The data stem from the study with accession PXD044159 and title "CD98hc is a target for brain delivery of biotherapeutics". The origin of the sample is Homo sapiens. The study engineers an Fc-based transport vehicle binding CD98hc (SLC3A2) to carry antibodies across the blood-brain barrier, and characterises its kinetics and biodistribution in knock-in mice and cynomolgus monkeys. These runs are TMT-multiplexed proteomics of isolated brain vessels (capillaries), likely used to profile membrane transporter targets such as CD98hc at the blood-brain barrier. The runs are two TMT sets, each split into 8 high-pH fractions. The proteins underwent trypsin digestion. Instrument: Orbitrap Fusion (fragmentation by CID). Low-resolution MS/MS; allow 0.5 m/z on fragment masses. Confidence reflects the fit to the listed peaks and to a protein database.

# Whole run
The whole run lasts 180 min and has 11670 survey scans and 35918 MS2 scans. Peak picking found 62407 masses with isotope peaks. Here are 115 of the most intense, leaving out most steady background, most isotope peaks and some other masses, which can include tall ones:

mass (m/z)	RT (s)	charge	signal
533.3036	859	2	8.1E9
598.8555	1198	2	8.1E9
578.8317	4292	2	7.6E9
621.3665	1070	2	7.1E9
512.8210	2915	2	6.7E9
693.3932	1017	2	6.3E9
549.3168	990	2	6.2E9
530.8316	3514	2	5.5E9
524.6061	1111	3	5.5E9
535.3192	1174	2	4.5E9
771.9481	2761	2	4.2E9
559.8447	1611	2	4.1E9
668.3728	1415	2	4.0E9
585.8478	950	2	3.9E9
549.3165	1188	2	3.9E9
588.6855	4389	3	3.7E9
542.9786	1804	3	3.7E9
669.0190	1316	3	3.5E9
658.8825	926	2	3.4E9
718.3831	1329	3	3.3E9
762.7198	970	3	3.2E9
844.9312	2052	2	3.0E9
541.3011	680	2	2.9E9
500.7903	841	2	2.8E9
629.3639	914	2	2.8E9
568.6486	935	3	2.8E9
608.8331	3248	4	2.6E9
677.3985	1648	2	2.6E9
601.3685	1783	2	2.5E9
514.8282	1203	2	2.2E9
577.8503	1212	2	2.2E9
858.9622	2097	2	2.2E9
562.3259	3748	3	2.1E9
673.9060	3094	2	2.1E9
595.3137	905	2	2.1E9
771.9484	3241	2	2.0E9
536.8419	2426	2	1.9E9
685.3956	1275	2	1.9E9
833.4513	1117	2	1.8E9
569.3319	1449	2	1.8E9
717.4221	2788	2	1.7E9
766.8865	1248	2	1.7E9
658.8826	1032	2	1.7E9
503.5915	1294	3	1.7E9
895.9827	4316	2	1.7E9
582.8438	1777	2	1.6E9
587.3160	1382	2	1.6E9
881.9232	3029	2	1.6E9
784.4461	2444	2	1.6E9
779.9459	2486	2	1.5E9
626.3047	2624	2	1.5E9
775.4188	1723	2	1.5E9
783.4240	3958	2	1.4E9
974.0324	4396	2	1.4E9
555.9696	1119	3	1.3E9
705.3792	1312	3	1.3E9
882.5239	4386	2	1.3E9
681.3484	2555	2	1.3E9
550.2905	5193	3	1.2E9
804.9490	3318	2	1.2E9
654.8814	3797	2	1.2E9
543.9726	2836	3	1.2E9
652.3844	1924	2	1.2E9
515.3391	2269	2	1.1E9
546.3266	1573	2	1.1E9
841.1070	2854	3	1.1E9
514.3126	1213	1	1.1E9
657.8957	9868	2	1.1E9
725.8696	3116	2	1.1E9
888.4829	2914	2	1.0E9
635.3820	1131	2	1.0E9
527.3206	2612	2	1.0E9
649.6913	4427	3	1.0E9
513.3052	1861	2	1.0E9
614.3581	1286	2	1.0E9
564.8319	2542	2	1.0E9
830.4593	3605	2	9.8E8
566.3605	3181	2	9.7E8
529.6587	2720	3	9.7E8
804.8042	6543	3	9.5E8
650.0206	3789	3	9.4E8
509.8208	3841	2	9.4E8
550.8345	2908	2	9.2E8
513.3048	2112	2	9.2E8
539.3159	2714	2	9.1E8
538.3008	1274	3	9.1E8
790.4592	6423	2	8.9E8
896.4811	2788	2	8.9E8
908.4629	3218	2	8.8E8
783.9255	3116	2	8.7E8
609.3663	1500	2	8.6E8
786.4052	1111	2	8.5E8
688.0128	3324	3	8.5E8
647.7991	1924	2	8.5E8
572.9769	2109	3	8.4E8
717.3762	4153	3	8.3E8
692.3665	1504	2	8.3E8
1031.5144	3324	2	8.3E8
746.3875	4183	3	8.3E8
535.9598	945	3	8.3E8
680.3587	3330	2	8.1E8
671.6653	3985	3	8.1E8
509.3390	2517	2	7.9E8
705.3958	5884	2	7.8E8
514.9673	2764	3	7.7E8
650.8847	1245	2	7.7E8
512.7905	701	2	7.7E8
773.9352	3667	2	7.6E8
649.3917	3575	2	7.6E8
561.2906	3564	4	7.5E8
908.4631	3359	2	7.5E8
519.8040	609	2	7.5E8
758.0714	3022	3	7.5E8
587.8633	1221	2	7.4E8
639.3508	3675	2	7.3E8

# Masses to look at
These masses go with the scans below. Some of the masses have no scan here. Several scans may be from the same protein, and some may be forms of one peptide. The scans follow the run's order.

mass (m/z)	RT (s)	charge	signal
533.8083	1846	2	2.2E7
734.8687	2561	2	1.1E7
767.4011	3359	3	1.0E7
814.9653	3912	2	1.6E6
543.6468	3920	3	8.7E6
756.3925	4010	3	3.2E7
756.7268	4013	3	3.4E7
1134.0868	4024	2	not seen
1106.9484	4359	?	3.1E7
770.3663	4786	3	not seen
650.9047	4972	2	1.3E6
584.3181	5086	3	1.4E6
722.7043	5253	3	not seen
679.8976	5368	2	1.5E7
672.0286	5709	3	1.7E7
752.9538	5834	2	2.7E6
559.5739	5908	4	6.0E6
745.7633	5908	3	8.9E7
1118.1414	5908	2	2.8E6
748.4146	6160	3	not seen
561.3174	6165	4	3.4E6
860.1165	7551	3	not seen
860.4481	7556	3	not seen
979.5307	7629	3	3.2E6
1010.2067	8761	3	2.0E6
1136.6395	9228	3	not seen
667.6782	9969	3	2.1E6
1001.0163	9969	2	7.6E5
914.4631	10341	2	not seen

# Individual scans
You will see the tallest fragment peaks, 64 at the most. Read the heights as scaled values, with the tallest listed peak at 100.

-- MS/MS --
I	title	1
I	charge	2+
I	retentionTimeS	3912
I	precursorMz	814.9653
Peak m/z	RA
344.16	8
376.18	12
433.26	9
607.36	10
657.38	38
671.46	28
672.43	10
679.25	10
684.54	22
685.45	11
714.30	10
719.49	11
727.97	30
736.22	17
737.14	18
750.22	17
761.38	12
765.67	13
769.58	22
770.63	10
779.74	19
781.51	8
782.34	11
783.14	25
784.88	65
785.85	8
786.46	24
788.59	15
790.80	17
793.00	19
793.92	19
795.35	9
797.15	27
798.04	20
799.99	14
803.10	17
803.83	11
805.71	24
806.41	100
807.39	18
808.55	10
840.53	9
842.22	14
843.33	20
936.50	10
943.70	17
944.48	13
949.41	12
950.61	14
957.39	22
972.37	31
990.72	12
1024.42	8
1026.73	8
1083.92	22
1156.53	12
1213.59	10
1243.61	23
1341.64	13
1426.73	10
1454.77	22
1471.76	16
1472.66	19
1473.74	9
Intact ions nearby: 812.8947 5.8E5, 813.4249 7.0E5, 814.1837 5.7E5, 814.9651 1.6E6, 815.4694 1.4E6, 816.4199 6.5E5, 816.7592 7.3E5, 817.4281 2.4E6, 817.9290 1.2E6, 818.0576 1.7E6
Assignments:
* 657.38 = y5
* 786.46 = y6
* 1156.53 = y9
* 1243.61 = y10
* 714.30 = b4
* 843.33 = b5
* 972.37 = b6
* 1213.59 = b8
* 1341.64 = b9
* 1454.77 = b10
* 727.97 = b10 2+
* 1426.73 = a10
* 806.41 = p-H2O 2+
Candidate sequences:
1) (+229.16)-RSIQEELQQLR, 99%
Protein: Plectin (PLEC, Q15149)

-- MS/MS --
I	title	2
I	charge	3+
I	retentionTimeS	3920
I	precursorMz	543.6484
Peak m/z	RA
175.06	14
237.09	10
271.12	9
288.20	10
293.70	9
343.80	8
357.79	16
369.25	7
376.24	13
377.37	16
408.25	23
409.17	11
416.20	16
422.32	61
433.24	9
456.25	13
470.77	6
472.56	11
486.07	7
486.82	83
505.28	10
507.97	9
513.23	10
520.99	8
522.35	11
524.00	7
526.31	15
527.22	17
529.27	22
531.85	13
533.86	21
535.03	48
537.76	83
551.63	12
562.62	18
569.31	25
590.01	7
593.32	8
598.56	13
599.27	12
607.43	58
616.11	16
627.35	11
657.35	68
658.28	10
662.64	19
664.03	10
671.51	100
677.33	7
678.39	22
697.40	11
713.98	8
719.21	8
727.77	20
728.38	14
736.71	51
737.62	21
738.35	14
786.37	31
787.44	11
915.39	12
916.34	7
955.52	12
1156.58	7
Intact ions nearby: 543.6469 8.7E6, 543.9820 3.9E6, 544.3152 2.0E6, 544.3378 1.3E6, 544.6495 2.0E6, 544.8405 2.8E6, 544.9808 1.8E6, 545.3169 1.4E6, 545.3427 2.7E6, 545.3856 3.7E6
Same neutral mass as scan 1, at another charge and at about the same time. The peaks in common include scan 1's b10 2+, y5, y6 and y9.
Assignments:
* 175.06 = y1
* 288.20 = y2
* 416.20 = y3
* 657.35 = y5
* 786.37 = y6
* 915.39 = y7
* 522.35 = y8 2+
* 1156.58 = y9
* 237.09 = b2 2+
* 293.70 = b3 2+
* 357.79 = b4 2+
* 422.32 = b5 2+
* 486.82 = b6 2+
* 607.43 = b8 2+
* 671.51 = b9 2+
* 727.77 = b10 2+
* 271.12 = y2-NH3
* 526.31 = y4-H2O
* 527.22 = y4-NH3
* 456.25 = b2-NH3
* 569.31 = b3-NH3
* 697.40 = b4-NH3
* 537.76 = p-H2O 3+
* 658.28 = y5 isotope
* 787.44 = y6 isotope
* 916.34 = y7 isotope
Candidate sequences:
1) (+229.16)-RSIQEELQQLR, 99%
Protein: Plectin (PLEC, Q15149)

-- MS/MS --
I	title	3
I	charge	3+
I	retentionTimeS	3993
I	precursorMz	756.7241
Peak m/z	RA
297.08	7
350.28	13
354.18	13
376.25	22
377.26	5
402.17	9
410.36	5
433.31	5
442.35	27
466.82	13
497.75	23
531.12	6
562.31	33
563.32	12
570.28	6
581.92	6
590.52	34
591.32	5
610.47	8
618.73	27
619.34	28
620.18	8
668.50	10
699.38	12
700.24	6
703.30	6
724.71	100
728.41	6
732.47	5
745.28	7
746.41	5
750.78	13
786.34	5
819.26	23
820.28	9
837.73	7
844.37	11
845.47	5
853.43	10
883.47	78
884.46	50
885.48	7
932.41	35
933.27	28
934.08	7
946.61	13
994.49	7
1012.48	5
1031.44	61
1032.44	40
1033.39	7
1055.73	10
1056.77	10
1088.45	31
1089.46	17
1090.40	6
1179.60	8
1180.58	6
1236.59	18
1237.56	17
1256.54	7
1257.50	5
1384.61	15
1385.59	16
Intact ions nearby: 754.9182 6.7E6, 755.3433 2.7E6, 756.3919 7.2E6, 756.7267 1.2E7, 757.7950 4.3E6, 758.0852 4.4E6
Assignments:
* 376.25 = y1
* 562.31 = y2
* 699.38 = y3
* 350.28 = y3 2+
* 786.34 = y4
* 883.47 = y5
* 442.35 = y5 2+
* 1179.60 = y8
* 590.52 = y8 2+
* 1236.59 = y9
* 618.73 = y9 2+
* 668.50 = y10 2+
* 724.71 = y11 2+
* 402.17 = b2
* 531.12 = b3
* 819.26 = b5
* 932.41 = b6
* 466.82 = b6 2+
* 1031.44 = b7
* 1088.45 = b8
* 1256.54 = b10
* 1384.61 = b11
* 853.43 = b14 2+
* 946.61 = b15 2+
* 994.49 = y6-NH3
* 732.47 = b12-H2O 2+
* 844.37 = b14-H2O 2+
* 377.26 = y1 isotope
* 563.32 = y2 isotope
* 700.24 = y3 isotope
* 820.28 = b5 isotope
* 884.46 = y5 isotope
* 1032.44 = b7 isotope
* 1089.46 = b8 isotope
* 1180.58 = y8 isotope
* 1237.56 = y9 isotope
* 1257.50 = b10 isotope
* 1385.59 = b11 isotope
Candidate sequences:
1) (+229.16)-GDEC(+57.02)QLVGPAQPSHWK(+229.16) selected as M+1, 85%
2) another sequence or form, 15%
Protein: Plectin (PLEC, Q15149)

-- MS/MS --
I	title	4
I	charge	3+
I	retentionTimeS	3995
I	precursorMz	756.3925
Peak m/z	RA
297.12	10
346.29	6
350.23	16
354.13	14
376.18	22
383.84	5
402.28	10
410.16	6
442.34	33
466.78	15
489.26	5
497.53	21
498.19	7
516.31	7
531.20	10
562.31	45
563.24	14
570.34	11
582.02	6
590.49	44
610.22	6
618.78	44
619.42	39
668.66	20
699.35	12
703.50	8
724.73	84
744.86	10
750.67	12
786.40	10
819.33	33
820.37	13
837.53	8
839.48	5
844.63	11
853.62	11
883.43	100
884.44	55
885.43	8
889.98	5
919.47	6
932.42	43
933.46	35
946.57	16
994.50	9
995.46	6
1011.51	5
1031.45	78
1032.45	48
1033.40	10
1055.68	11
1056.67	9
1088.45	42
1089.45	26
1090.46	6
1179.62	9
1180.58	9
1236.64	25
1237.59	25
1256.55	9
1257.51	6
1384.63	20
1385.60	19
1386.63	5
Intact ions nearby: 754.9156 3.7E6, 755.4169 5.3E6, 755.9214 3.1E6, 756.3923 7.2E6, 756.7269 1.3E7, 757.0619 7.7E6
Assignments:
* 376.18 = y1
* 562.31 = y2
* 699.35 = y3
* 350.23 = y3 2+
* 786.40 = y4
* 883.43 = y5
* 442.34 = y5 2+
* 1011.51 = y6
* 1179.62 = y8
* 590.49 = y8 2+
* 1236.64 = y9
* 618.78 = y9 2+
* 668.66 = y10 2+
* 724.73 = y11 2+
* 402.28 = b2
* 531.20 = b3
* 346.29 = b4 2+
* 819.33 = b5
* 410.16 = b5 2+
* 932.42 = b6
* 466.78 = b6 2+
* 1031.45 = b7
* 516.31 = b7 2+
* 1088.45 = b8
* 1256.55 = b10
* 1384.63 = b11
* 853.62 = b14 2+
* 946.57 = b15 2+
* 994.50 = y6-NH3
* 750.67 = p-H2O 3+
* 563.24 = y2 isotope
* 820.37 = b5 isotope
* 884.44 = y5 isotope
* 995.46 = y6-NH3 isotope
* 1032.45 = b7 isotope
* 1089.45 = b8 isotope
* 1257.51 = b10 isotope
* 1385.60 = b11 isotope
Candidate sequences:
1) (+229.16)-GDEC(+57.02)QLVGPAQPSHWK(+229.16), 99%
Protein: Plectin (PLEC, Q15149)

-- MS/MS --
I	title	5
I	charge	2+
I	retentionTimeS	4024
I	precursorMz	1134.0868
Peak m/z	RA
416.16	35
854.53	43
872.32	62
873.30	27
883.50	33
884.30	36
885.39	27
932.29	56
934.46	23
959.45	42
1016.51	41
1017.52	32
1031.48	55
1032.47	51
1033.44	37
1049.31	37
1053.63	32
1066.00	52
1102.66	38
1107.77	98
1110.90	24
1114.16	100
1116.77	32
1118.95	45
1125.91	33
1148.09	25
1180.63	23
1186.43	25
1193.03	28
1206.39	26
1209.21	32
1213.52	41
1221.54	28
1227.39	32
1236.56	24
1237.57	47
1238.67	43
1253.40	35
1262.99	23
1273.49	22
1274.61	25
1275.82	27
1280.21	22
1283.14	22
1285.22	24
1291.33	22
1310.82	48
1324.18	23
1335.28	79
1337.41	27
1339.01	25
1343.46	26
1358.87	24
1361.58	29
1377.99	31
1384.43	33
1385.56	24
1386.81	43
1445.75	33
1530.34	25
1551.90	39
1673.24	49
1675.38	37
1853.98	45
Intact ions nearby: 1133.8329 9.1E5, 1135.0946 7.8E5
Same neutral mass as scan 4, in a different charge state and at about the same time. Recurring here: scan 4's b6, b7, b11, y5 and y9.
Assignments:
* 883.50 = y5
* 1236.56 = y9
* 932.29 = b6
* 1031.48 = b7
* 1384.43 = b11
* 1385.56 = b11 isotope
Candidate sequences:
1) (+229.16)-GDEC(+57.02)QLVGPAQPSHWK(+229.16), 60%
2) another sequence or form, 40%
Protein: Plectin (PLEC, Q15149), if the peptide is right

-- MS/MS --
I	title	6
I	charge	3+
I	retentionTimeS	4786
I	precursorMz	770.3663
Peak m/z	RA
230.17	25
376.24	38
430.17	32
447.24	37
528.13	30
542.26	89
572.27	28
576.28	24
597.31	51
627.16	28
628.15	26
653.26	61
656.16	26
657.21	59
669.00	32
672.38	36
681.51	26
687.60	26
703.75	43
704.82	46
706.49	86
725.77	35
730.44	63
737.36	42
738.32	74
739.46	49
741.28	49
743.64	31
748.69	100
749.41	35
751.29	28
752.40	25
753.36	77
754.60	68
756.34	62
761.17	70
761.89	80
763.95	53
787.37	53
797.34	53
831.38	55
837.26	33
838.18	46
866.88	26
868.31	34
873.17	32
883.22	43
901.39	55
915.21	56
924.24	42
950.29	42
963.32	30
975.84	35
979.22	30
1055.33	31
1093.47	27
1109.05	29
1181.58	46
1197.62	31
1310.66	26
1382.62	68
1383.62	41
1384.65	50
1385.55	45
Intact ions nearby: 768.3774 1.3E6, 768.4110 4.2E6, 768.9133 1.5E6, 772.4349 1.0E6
Assignments:
* 924.24 = y7
* 1055.33 = y8
* 528.13 = y8 2+
* 975.84 = y15 2+
* 687.60 = b4
* 627.16 = b8 2+
* 1384.65 = b9
* 837.26 = b11 2+
* 901.39 = b12 2+
* 950.29 = b13 2+
* 1385.55 = b9 isotope
Candidate sequences:
1) (+229.16)-ELNTQWDHMC(+57.02)QQVYAR selected as M+1, 98%
Protein: Dystrophin (DMD, P11532)

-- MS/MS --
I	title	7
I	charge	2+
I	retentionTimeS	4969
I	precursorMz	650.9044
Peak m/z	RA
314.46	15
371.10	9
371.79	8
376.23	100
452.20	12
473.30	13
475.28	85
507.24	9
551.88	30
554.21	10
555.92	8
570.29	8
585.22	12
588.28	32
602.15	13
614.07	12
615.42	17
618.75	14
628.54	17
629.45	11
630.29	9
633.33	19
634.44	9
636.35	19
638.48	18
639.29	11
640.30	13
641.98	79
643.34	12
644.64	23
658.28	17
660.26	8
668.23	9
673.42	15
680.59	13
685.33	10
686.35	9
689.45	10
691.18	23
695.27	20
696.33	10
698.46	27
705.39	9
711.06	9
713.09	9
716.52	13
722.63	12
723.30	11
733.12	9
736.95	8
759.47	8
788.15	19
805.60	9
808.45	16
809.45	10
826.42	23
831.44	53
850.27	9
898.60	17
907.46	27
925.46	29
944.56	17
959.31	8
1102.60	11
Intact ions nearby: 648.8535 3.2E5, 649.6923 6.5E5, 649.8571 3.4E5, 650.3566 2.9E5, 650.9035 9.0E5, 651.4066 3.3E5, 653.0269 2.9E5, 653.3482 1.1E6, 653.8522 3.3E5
Assignments:
* 376.23 = y1
* 475.28 = y2
* 588.28 = y3
* 716.52 = y4
* 831.44 = y5
* 944.56 = y6
* 1102.60 = y8
* 551.88 = y8 2+
* 585.22 = b6
* 826.42 = b8
* 925.46 = b9
* 698.46 = y4-H2O
* 452.20 = b5-H2O
* 808.45 = b8-H2O
* 907.46 = b9-H2O
* 641.98 = p-H2O 2+
* 809.45 = b8-H2O isotope
Candidate sequences:
1) VVGTIDQLVK(+229.16), 99%
Protein: SURP and G-patch domain-containing protein 2 (SUGP2, Q8IX01)

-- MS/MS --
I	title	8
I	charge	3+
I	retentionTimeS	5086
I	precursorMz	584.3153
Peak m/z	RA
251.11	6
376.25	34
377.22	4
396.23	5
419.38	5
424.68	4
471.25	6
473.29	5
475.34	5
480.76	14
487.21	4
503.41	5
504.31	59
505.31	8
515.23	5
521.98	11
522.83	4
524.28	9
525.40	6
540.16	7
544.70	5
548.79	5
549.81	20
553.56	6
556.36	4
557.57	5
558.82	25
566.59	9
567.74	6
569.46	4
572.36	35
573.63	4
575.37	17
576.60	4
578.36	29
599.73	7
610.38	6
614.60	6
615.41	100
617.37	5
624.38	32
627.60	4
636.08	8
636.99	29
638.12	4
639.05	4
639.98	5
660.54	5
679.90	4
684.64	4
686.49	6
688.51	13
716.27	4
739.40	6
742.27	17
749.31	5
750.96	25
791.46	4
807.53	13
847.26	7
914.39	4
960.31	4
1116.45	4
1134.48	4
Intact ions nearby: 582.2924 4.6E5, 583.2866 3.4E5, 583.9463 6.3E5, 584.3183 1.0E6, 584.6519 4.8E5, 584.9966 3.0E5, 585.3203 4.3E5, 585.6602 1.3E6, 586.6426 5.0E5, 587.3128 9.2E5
Assignments:
* 376.25 = y1
* 504.31 = y2
* 617.37 = y3
* 791.46 = y5
* 396.23 = y5 2+
* 639.98 = y9 2+
* 473.29 = b2
* 716.27 = b4
* 847.26 = b5
* 960.31 = b6
* 480.76 = b6 2+
* 524.28 = b7 2+
* 1134.48 = b8
* 624.38 = b9 2+
* 688.51 = b10 2+
* 686.49 = y4-H2O
* 558.82 = b8-H2O 2+
* 615.41 = b9-H2O 2+
* 578.36 = p-H2O 3+
* 377.22 = y1 isotope
* 505.31 = y2 isotope
Candidate sequences:
1) (+229.16)-DQNEMLSSLQK(+229.16), 90%
Protein: Dystrophin (DMD, P11532)

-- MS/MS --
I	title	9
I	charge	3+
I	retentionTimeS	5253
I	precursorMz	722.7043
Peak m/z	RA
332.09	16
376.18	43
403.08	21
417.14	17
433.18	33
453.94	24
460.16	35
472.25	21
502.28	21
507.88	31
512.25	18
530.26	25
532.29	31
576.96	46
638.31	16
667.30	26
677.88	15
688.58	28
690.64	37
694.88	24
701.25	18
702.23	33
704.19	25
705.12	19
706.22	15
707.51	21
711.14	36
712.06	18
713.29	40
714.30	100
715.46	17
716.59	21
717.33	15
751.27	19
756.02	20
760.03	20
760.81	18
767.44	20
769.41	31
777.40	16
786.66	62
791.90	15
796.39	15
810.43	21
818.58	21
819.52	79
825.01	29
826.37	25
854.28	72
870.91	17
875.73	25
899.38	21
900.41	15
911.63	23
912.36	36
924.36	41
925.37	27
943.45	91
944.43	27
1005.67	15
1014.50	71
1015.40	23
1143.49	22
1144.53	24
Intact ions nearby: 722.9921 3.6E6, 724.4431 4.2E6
Assignments:
* 417.14 = y3
* 530.26 = y4
* 667.30 = y5
* 796.39 = y6
* 924.36 = y7
* 576.96 = y9 2+
* 912.36 = y14 2+
* 713.29 = b4
* 899.38 = b5
* 1014.50 = b6
* 1143.49 = b7
* 875.73 = b12 2+
* 512.25 = y8 2+ or y4-H2O
* 900.41 = b5 isotope
* 925.37 = y7 isotope
* 1015.40 = b6 isotope
Candidate sequences:
1) (+229.16)-IQNQWDEVQEHLQNR, 99%
Protein: Dystrophin (DMD, P11532)

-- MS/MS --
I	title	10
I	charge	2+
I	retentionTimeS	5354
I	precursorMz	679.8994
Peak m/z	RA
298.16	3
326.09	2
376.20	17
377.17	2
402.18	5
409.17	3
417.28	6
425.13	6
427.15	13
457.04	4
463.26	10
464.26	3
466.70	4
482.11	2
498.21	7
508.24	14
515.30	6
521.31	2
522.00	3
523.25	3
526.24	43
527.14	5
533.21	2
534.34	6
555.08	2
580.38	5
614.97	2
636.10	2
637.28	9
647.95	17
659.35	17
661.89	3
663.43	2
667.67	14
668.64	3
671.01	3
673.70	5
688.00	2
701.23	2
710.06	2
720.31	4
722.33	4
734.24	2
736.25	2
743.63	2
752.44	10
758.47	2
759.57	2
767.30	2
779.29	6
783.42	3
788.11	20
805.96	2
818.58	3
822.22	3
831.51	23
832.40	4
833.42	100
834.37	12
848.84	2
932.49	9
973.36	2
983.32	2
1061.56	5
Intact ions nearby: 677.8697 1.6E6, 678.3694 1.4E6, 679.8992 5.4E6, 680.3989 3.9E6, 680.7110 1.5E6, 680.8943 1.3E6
Assignments:
* 376.20 = y1
* 523.25 = y2
* 580.38 = y3
* 637.28 = y4
* 833.42 = y6
* 932.49 = y7
* 466.70 = y7 2+
* 1061.56 = y8
* 298.16 = b3
* 427.15 = b4
* 526.24 = b5
* 722.33 = b7
* 779.29 = b8
* 409.17 = b4-H2O
* 508.24 = b5-H2O
* 498.21 = a5
* 377.17 = y1 isotope
* 527.14 = b5 isotope
* 834.37 = y6 isotope
Candidate sequences:
1) TPVEVPVGGFK(+229.16), 99%
Protein: Plectin (PLEC, Q15149)

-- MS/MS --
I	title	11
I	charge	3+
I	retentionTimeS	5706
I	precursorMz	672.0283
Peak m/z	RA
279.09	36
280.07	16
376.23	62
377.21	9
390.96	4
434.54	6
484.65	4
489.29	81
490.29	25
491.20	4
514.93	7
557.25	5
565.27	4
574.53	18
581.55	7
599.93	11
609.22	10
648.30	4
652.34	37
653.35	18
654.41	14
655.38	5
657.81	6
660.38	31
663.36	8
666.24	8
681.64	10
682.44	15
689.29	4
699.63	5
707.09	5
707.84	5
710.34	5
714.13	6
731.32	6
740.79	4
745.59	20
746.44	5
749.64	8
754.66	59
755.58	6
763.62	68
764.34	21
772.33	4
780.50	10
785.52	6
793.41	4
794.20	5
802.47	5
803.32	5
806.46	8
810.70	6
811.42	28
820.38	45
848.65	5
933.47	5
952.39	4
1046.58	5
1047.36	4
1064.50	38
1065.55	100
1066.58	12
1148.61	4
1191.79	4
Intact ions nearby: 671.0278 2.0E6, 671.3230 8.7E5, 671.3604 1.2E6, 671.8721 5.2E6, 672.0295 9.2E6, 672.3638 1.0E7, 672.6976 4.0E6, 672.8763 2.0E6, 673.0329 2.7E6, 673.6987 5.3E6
Assignments:
* 376.23 = y1
* 489.29 = y2
* 652.34 = y3
* 780.50 = y4
* 731.32 = b6
* 933.47 = b8
* 1046.58 = b9
* 574.53 = b10 2+
* 681.64 = b12 2+
* 820.38 = b14 2+
* 565.27 = b10-H2O 2+
* 609.22 = b11-H2O 2+ or b11-NH3 2+
* 763.62 = y11 2+ or b13 2+
* 666.24 = p-H2O 3+
* 377.21 = y1 isotope
* 490.29 = y2 isotope
* 653.35 = y3 isotope
Candidate sequences:
1) THYSELTTLTSQYIK(+229.16), 99%
Protein: Plectin (PLEC, Q15149)

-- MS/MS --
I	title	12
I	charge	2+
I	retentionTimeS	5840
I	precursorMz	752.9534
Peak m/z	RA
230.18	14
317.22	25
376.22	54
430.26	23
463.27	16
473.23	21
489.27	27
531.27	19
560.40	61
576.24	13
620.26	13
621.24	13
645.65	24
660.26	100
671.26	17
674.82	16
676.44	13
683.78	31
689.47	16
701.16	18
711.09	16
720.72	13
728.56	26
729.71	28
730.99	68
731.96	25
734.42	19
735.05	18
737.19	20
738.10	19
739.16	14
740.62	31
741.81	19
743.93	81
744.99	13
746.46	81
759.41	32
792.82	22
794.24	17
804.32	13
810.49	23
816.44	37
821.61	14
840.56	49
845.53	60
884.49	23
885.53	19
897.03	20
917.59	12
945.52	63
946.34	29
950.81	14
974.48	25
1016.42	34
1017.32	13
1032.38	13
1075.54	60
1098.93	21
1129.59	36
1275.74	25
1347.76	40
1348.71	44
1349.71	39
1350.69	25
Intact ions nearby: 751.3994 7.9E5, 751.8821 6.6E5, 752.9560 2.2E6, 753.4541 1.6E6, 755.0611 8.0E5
Assignments:
* 376.22 = y1
* 489.27 = y2
* 560.40 = y3
* 689.47 = y4
* 746.46 = y5
* 845.53 = y6
* 974.48 = y7
* 1075.54 = y8
* 317.22 = b1
* 430.26 = b2
* 531.27 = b3
* 660.26 = b4
* 759.41 = b5
* 816.44 = b6
* 945.52 = b7
* 1016.42 = b8
* 1129.59 = b9
* 743.93 = p-H2O 2+
* 946.34 = b7 isotope
* 1017.32 = b8 isotope
Candidate sequences:
1) (+229.16)-SITEVGEALK(+229.16), 99%
Protein: Dystrophin (DMD, P11532)

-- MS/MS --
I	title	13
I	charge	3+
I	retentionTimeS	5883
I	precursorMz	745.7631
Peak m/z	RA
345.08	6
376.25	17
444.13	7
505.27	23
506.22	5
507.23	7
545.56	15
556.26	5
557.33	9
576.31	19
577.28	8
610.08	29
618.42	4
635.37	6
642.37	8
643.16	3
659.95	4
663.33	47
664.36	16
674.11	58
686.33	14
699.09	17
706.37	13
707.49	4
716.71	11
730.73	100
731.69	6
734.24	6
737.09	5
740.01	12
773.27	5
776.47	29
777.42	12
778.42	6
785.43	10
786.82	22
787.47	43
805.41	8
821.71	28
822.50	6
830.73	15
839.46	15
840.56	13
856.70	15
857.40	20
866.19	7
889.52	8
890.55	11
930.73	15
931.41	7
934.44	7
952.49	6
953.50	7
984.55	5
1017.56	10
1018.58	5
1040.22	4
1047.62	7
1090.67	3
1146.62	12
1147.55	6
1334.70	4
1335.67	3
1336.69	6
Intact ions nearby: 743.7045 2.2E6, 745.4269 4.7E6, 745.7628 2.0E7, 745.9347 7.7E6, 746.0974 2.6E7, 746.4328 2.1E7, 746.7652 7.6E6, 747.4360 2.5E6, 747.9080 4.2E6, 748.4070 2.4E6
Assignments:
* 376.25 = y1
* 505.27 = y2
* 576.31 = y3
* 663.33 = y4
* 776.47 = y5
* 889.52 = y6
* 1017.56 = y7
* 1146.62 = y8
* 642.37 = y9 2+
* 699.09 = y10 2+
* 556.26 = b4
* 839.46 = b7
* 952.49 = b8
* 545.56 = b9 2+
* 610.08 = b10 2+
* 674.11 = b11 2+
* 730.73 = b12 2+
* 786.82 = b13 2+
* 830.73 = b14 2+
* 866.19 = b15 2+
* 857.40 = b15-NH3 2+ or b15-H2O 2+
* 930.73 = b16 2+ or y15-H2O 2+
* 740.01 = p-H2O 3+
* 506.22 = y2 isotope
* 577.28 = y3 isotope
* 664.36 = y4 isotope
* 777.42 = y5 isotope
* 1018.58 = y7 isotope
* 1147.55 = y8 isotope
Candidate sequences:
1) (+229.16)-AGVVGPELHEQLLSAEK(+229.16), 99%
Protein: Plectin (PLEC, Q15149)

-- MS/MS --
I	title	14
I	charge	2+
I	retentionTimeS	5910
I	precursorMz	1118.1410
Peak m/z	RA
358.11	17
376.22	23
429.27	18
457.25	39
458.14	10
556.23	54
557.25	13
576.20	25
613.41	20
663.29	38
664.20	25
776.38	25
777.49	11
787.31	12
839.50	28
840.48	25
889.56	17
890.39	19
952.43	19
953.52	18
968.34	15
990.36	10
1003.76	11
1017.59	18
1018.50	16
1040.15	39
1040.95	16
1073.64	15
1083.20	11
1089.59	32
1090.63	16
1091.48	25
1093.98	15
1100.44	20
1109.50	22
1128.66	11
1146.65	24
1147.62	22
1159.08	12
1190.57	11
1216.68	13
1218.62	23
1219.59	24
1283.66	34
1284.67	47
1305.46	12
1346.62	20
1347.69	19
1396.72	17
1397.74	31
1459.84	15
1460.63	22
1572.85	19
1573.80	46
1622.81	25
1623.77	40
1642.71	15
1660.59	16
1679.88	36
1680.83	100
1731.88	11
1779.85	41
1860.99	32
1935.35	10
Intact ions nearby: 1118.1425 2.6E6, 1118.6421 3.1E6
The same neutral mass as scan 13, at another charge and at about the same time. Recurring here: scan 13's b8, y1, y3, y4, y5, y6, y7 and y8.
Assignments:
* 376.22 = y1
* 576.20 = y3
* 663.29 = y4
* 776.38 = y5
* 889.56 = y6
* 1017.59 = y7
* 1146.65 = y8
* 1283.66 = y9
* 1396.72 = y10
* 1622.81 = y12
* 1679.88 = y13
* 358.11 = b2
* 457.25 = b3
* 556.23 = b4
* 613.41 = b5
* 839.50 = b7
* 952.43 = b8
* 1089.59 = b9
* 1218.62 = b10
* 1346.62 = b11
* 1459.84 = b12
* 1572.85 = b13
* 1128.66 = y8-H2O
* 1860.99 = y15-NH3
* 429.27 = a3
* 458.14 = b3 isotope
* 557.25 = b4 isotope
* 777.49 = y5 isotope
* 1090.63 = b9 isotope
* 1147.62 = y8 isotope
* 1347.69 = b11 isotope
Candidate sequences:
1) (+229.16)-AGVVGPELHEQLLSAEK(+229.16), 99%
Protein: Plectin (PLEC, Q15149)

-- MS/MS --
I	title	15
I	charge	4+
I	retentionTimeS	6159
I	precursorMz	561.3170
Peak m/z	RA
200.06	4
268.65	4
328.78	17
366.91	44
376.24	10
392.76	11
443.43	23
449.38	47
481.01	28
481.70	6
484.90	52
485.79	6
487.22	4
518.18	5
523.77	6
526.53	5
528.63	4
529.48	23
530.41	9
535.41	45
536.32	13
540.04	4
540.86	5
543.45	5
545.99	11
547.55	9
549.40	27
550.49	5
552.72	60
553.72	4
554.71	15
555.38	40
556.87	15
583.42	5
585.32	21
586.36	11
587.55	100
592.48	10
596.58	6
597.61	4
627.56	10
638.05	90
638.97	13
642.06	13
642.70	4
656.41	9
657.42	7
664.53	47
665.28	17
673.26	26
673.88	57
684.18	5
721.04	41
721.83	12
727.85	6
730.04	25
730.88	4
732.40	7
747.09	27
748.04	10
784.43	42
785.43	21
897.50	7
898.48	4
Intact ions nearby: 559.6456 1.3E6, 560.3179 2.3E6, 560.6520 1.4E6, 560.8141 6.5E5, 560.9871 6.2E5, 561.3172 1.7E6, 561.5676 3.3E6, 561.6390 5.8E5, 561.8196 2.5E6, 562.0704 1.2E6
Assignments:
* 268.65 = y4 2+
* 732.40 = y6
* 366.91 = y6 2+
* 587.55 = y11 2+
* 638.05 = y12 2+
* 673.26 = y13 2+
* 730.04 = y14 2+
* 585.32 = b3
* 656.41 = b4
* 784.43 = b5
* 897.50 = b6
* 592.48 = b10 2+
* 642.06 = b11 2+
* 518.18 = y4-H2O
* 583.42 = b10-H2O 2+
* 747.09 = b13-H2O 2+
* 449.38 = y13 3+ or b6 2+
* 481.01 = y8 2+ or y14-H2O 3+
* 556.87 = p-H2O 4+
* 586.36 = b3 isotope
* 785.43 = b5 isotope
* 898.48 = b6 isotope
Candidate sequences:
1) (+229.16)-LLEAQIATGGVIDPVHSHR, 99%
Protein: Plectin (PLEC, Q15149) (or a close relative)

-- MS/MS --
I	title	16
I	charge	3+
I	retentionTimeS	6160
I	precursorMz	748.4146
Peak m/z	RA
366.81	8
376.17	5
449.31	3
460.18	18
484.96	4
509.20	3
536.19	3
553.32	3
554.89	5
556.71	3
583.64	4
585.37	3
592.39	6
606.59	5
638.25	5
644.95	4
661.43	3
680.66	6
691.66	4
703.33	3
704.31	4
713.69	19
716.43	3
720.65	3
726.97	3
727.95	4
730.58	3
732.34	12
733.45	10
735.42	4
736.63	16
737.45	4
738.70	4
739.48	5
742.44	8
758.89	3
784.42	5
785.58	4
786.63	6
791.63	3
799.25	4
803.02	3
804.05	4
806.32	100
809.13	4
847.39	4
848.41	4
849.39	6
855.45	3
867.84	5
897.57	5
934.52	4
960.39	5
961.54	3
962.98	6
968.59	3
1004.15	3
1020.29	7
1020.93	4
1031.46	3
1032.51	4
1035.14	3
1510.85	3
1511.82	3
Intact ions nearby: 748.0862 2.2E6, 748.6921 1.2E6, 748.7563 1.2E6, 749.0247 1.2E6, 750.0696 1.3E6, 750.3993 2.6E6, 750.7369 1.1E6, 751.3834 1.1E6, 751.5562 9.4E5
Assignments: none
Candidate sequences: unknown

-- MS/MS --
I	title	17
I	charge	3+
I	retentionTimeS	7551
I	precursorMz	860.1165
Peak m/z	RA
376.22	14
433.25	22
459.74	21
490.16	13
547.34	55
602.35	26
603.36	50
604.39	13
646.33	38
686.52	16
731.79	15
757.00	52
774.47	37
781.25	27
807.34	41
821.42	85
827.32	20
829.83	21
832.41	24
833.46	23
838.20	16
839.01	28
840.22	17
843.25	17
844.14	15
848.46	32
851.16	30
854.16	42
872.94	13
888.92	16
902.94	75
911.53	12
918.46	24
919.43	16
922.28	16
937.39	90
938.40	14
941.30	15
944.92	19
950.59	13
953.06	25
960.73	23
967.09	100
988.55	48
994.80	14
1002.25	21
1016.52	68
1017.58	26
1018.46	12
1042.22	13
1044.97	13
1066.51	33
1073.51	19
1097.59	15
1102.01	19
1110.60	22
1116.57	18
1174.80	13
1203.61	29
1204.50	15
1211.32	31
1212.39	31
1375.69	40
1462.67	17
Assignments:
* 376.22 = y1
* 433.25 = y2
* 547.34 = y3
* 646.33 = y4
* 774.47 = y5
* 937.39 = y6
* 1066.51 = y7
* 1203.61 = y8
* 602.35 = y8 2+
* 1462.67 = y11
* 731.79 = y11 2+
* 781.25 = y12 2+
* 988.55 = y16 2+
* 1044.97 = y17 2+
* 1110.60 = y18 2+
* 490.16 = b2
* 603.36 = b3
* 918.46 = b6
* 1116.57 = b8
* 1375.69 = b11
* 757.00 = b12 2+
* 821.42 = b13 2+
* 902.94 = b14 2+
* 967.09 = b15 2+
* 1016.52 = b16 2+
* 1073.51 = b17 2+
* 854.16 = p-H2O 3+
* 604.39 = b3 isotope
* 919.43 = b6 isotope
* 938.40 = y6 isotope
* 1204.50 = y8 isotope
Candidate sequences:
1) (+229.16)-EMIPFAVVGSDHEYQVNGK(+229.16), 99%
Protein: Septin-9 (SEPTIN9, Q9UHD8)

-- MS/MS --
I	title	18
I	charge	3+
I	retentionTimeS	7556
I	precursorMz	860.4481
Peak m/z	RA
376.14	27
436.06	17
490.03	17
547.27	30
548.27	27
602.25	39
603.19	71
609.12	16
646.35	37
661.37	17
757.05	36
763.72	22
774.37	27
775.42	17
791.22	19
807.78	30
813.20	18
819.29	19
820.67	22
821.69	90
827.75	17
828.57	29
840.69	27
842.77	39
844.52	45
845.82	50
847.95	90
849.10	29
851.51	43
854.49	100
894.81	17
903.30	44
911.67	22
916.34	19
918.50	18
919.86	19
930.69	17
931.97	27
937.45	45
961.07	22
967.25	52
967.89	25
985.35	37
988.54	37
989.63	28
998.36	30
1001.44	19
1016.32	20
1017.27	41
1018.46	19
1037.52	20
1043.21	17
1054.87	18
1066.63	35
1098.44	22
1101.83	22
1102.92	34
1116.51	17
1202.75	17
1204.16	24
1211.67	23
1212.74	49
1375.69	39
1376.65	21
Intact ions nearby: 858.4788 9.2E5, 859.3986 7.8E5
Assignments:
* 376.14 = y1
* 547.27 = y3
* 646.35 = y4
* 774.37 = y5
* 937.45 = y6
* 1066.63 = y7
* 602.25 = y8 2+
* 988.54 = y16 2+
* 490.03 = b2
* 603.19 = b3
* 918.50 = b6
* 1116.51 = b8
* 1375.69 = b11
* 757.05 = b12 2+
* 821.69 = b13 2+
* 903.30 = b14 2+
* 967.25 = b15 2+
* 1016.32 = b16 2+
* 775.42 = y5 isotope
* 1376.65 = b11 isotope
Candidate sequences:
1) (+229.16)-EMIPFAVVGSDHEYQVNGK(+229.16) selected as M+1, 90%
Protein: Septin-9 (SEPTIN9, Q9UHD8)

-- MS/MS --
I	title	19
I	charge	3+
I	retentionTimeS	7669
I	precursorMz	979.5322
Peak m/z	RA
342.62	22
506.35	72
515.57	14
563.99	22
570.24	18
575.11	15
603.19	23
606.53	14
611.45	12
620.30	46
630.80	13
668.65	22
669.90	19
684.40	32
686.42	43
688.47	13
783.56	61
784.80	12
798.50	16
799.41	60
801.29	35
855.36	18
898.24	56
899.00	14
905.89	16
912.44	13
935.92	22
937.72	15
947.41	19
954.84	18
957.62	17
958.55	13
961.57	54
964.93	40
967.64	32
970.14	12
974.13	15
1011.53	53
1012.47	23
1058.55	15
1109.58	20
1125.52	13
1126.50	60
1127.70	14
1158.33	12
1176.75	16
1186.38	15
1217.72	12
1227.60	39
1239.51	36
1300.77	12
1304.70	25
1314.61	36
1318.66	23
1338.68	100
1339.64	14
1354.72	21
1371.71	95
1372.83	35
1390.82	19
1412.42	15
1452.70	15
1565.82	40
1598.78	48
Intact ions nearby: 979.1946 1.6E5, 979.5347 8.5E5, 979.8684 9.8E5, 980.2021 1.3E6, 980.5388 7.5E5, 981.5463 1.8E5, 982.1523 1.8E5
Assignments:
* 799.41 = y5
* 1227.60 = y9
* 1314.61 = y10
* 1371.71 = y11
* 686.42 = y11 2+
* 1598.78 = y13
* 1304.70 = y22 2+
* 570.24 = b3
* 798.50 = b5
* 912.44 = b6
* 620.30 = b9 2+
* 1338.68 = b10
* 1452.70 = b11
* 1565.82 = b12
* 783.56 = b12 2+
* 855.36 = b14 2+
* 342.62 = y4 2+ or b4 2+
* 506.35 = y7 2+ or b7 2+
* 563.99 = y8 2+ or b8 2+
* 684.40 = b4 or y4
* 905.89 = y15 2+ or b15 2+
* 1011.53 = y7 or b7
* 1109.58 = b8-NH3 or y8-NH3
* 1126.50 = y8 or b8
* 1339.64 = b10 isotope
* 1372.83 = y11 isotope
Candidate sequences:
1) (+229.16)-VLQNNNVDLVNIGSTDIVDGNHK(+229.16), 99%
Protein: Dystrophin (DMD, P11532)

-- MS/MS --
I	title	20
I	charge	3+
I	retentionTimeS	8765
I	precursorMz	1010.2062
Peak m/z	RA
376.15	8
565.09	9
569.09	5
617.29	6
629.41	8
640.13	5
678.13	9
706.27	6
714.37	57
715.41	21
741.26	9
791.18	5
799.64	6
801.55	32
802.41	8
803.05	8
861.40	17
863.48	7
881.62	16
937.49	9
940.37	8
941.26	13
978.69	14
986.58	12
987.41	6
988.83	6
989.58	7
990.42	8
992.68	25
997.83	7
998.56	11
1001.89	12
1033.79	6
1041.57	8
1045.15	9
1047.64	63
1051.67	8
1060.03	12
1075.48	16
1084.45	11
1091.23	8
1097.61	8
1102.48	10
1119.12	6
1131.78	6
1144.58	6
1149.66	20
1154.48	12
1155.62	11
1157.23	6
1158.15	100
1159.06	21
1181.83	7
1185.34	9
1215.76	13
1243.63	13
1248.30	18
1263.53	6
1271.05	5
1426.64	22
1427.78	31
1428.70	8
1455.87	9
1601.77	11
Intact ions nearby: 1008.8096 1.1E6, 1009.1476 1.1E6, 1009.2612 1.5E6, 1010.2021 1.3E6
Assignments:
* 376.15 = y1
* 617.29 = y3
* 714.37 = y4
* 861.40 = y5
* 989.58 = y6
* 1102.48 = y7
* 1601.77 = y12
* 801.55 = y12 2+
* 1045.15 = y17 2+
* 629.41 = b4
* 940.37 = b7
* 1041.57 = b8
* 1154.48 = b9
* 1427.78 = b12
* 791.18 = b14 2+
* 1158.15 = b20 2+
* 1075.48 = b19-H2O 2+
* 1084.45 = b19 2+ or y7-H2O
* 715.41 = y4 isotope
* 1428.70 = b12 isotope
Candidate sequences:
1) (+229.16)-NTPSPDVTLGTN(+0.98)PGTEDIQFPIQK(+229.16), 40%
2) (+229.16)-NTPSPDVTLGTNPGTEDIQFPIQK(+229.16) selected as M+1, 35%
3) (+229.16)-N(+0.98)TPSPDVTLGTNPGTEDIQFPIQK(+229.16), 5%
4) another sequence or form, 20%
Protein: SURP and G-patch domain-containing protein 2 (SUGP2, Q8IX01)

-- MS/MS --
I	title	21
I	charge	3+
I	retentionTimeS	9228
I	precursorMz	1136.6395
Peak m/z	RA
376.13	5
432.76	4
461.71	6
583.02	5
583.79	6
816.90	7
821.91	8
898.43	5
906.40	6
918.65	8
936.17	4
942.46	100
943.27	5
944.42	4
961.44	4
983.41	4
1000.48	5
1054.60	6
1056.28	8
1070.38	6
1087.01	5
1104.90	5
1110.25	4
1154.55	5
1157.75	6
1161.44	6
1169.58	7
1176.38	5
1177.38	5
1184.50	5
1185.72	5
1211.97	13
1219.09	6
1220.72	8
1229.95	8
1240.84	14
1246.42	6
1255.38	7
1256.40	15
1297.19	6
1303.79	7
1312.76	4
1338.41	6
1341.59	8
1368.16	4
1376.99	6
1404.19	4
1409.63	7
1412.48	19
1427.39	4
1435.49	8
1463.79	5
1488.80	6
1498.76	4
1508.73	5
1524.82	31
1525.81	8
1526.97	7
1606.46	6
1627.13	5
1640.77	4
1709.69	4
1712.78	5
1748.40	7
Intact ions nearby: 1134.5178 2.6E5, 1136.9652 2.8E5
Assignments:
* 376.13 = y1
* 1303.79 = y9
* 942.46 = y14 2+
* 1056.28 = y16 2+
* 1169.58 = y19 2+
* 1409.63 = b12
* 1524.82 = b13
* 1211.97 = y20-NH3 2+
* 1341.59 = b23-NH3 2+
* 1525.81 = b13 isotope
Candidate sequences:
1) (+229.16)-LLEAQIATGGIIDPEESHRLPVEVAYK(+229.16) selected as M+1, 30%
2) another sequence or form, 70%
Protein: Plectin (PLEC, Q15149), if the peptide is right

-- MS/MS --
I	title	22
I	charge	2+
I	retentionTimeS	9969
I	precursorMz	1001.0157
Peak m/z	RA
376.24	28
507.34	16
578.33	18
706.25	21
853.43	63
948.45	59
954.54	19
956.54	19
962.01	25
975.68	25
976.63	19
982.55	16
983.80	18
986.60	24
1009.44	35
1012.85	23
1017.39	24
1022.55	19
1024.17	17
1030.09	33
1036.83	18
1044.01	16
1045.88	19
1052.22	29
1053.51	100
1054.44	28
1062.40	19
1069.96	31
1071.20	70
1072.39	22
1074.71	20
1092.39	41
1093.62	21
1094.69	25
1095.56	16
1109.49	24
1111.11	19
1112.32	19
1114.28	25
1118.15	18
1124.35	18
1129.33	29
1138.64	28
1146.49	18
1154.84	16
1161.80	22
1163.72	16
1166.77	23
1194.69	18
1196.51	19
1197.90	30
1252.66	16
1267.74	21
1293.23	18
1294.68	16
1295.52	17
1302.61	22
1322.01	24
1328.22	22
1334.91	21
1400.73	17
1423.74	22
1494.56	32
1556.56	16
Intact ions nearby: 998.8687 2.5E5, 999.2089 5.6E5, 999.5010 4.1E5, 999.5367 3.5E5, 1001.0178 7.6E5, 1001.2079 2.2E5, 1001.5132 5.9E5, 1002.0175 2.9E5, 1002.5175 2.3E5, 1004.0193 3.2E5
Assignments:
* 507.34 = y2
* 578.33 = y3
* 853.43 = y5
* 1053.51 = y7
* 1166.77 = y8
* 1267.74 = y9
* 948.45 = b8
* 1295.52 = b11
* 1423.74 = b12
* 1494.56 = b13
* 1017.39 = b9-H2O
* 376.24 = y1 or b3
* 706.25 = y4 or a6
* 1054.44 = y7 isotope
Candidate sequences:
1) DPYTEQTISLFQAMK(+229.16), 99%
Protein: Plectin (PLEC, Q15149)

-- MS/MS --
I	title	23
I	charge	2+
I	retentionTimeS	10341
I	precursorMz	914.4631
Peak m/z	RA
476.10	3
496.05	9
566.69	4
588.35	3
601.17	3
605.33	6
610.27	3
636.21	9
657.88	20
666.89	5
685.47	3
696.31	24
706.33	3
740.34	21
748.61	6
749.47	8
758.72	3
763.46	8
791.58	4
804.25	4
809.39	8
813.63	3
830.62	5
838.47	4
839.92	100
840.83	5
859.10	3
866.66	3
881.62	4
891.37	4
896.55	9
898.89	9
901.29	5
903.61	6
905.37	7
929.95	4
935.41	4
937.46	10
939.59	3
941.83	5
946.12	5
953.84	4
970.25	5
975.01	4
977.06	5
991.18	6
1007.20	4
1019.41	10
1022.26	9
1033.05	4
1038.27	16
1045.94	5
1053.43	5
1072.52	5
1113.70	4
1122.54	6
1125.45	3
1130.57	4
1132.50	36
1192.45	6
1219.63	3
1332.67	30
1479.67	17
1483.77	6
Assignments:
* 496.05 = y4
* 696.31 = y6
* 809.39 = y7
* 937.46 = y8
* 1122.54 = y10
* 1483.77 = y13
* 605.33 = b3
* 706.33 = b4
* 763.46 = b5
* 891.37 = b6
* 1019.41 = b7
* 1132.50 = b8
* 1219.63 = b9
* 1332.67 = b10
* 1479.67 = b11
Candidate sequences:
1) (+229.16)-DPYTGQQISLFQAM, 99%
Protein: Plectin (PLEC, Q15149) (or a close relative)

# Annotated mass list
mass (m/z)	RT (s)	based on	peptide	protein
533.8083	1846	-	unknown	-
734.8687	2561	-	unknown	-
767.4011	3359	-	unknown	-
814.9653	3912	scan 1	(+229.16)-RSIQEELQQLR	PLEC
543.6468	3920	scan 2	(+229.16)-RSIQEELQQLR	PLEC
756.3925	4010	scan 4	(+229.16)-GDEC(+57.02)QLVGPAQPSHWK(+229.16)	PLEC
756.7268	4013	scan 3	(+229.16)-GDEC(+57.02)QLVGPAQPSHWK(+229.16) selected as M+1	PLEC
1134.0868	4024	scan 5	(+229.16)-GDEC(+57.02)QLVGPAQPSHWK(+229.16) (uncertain)	PLEC, if the peptide is right
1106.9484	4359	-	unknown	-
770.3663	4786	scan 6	(+229.16)-ELNTQWDHMC(+57.02)QQVYAR selected as M+1	DMD
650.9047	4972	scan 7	VVGTIDQLVK(+229.16)	SUGP2
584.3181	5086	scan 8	(+229.16)-DQNEMLSSLQK(+229.16)	DMD
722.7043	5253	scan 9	(+229.16)-IQNQWDEVQEHLQNR	DMD
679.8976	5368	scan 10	TPVEVPVGGFK(+229.16)	PLEC
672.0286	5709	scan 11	THYSELTTLTSQYIK(+229.16)	PLEC
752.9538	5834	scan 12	(+229.16)-SITEVGEALK(+229.16)	DMD
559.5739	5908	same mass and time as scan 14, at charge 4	(+229.16)-AGVVGPELHEQLLSAEK(+229.16)	PLEC
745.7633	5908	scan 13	(+229.16)-AGVVGPELHEQLLSAEK(+229.16)	PLEC
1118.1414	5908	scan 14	(+229.16)-AGVVGPELHEQLLSAEK(+229.16)	PLEC
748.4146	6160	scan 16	unknown	-
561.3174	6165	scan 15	(+229.16)-LLEAQIATGGVIDPVHSHR	PLEC (or a close relative)
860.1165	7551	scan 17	(+229.16)-EMIPFAVVGSDHEYQVNGK(+229.16)	SEPTIN9
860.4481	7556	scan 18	(+229.16)-EMIPFAVVGSDHEYQVNGK(+229.16) selected as M+1	SEPTIN9
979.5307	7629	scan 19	(+229.16)-VLQNNNVDLVNIGSTDIVDGNHK(+229.16)	DMD
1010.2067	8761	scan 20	(+229.16)-NTPSPDVTLGTN(+0.98)PGTEDIQFPIQK(+229.16) (modification uncertain)	SUGP2
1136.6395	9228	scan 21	(+229.16)-LLEAQIATGGIIDPEESHRLPVEVAYK(+229.16) selected as M+1 (only a guess)	PLEC, if the peptide is right
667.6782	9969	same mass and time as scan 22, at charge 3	DPYTEQTISLFQAMK(+229.16)	PLEC
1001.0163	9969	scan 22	DPYTEQTISLFQAMK(+229.16)	PLEC
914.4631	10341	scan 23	(+229.16)-DPYTGQQISLFQAM	PLEC (or a close relative)

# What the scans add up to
- Scans 1, 2, 3, 4, 10, 11, 13, 14, 15, 22 and 23: 8 peptides of Plectin (PLEC, Q15149). These scans cover residues 962-977, 1458-1472, 1553-1563, 2916-2929, 2942-2960, 3374-3384, 3552-3568 and 3910-3924 of its 4684 residues. 2 of the peptides could also come from a close relative. Scans 5 and 21 may belong here too.
- Scans 6, 8, 9, 12 and 19: 5 peptides of Dystrophin (DMD, P11532). These scans cover residues 83-105, 592-602, 1133-1148, 1630-1639 and 2557-2571 of its 3685 residues.
- Scans 7 and 20: 2 peptides of SURP and G-patch domain-containing protein 2 (SUGP2, Q8IX01). These scans cover residues 274-297 and 586-595 of its 1082 residues.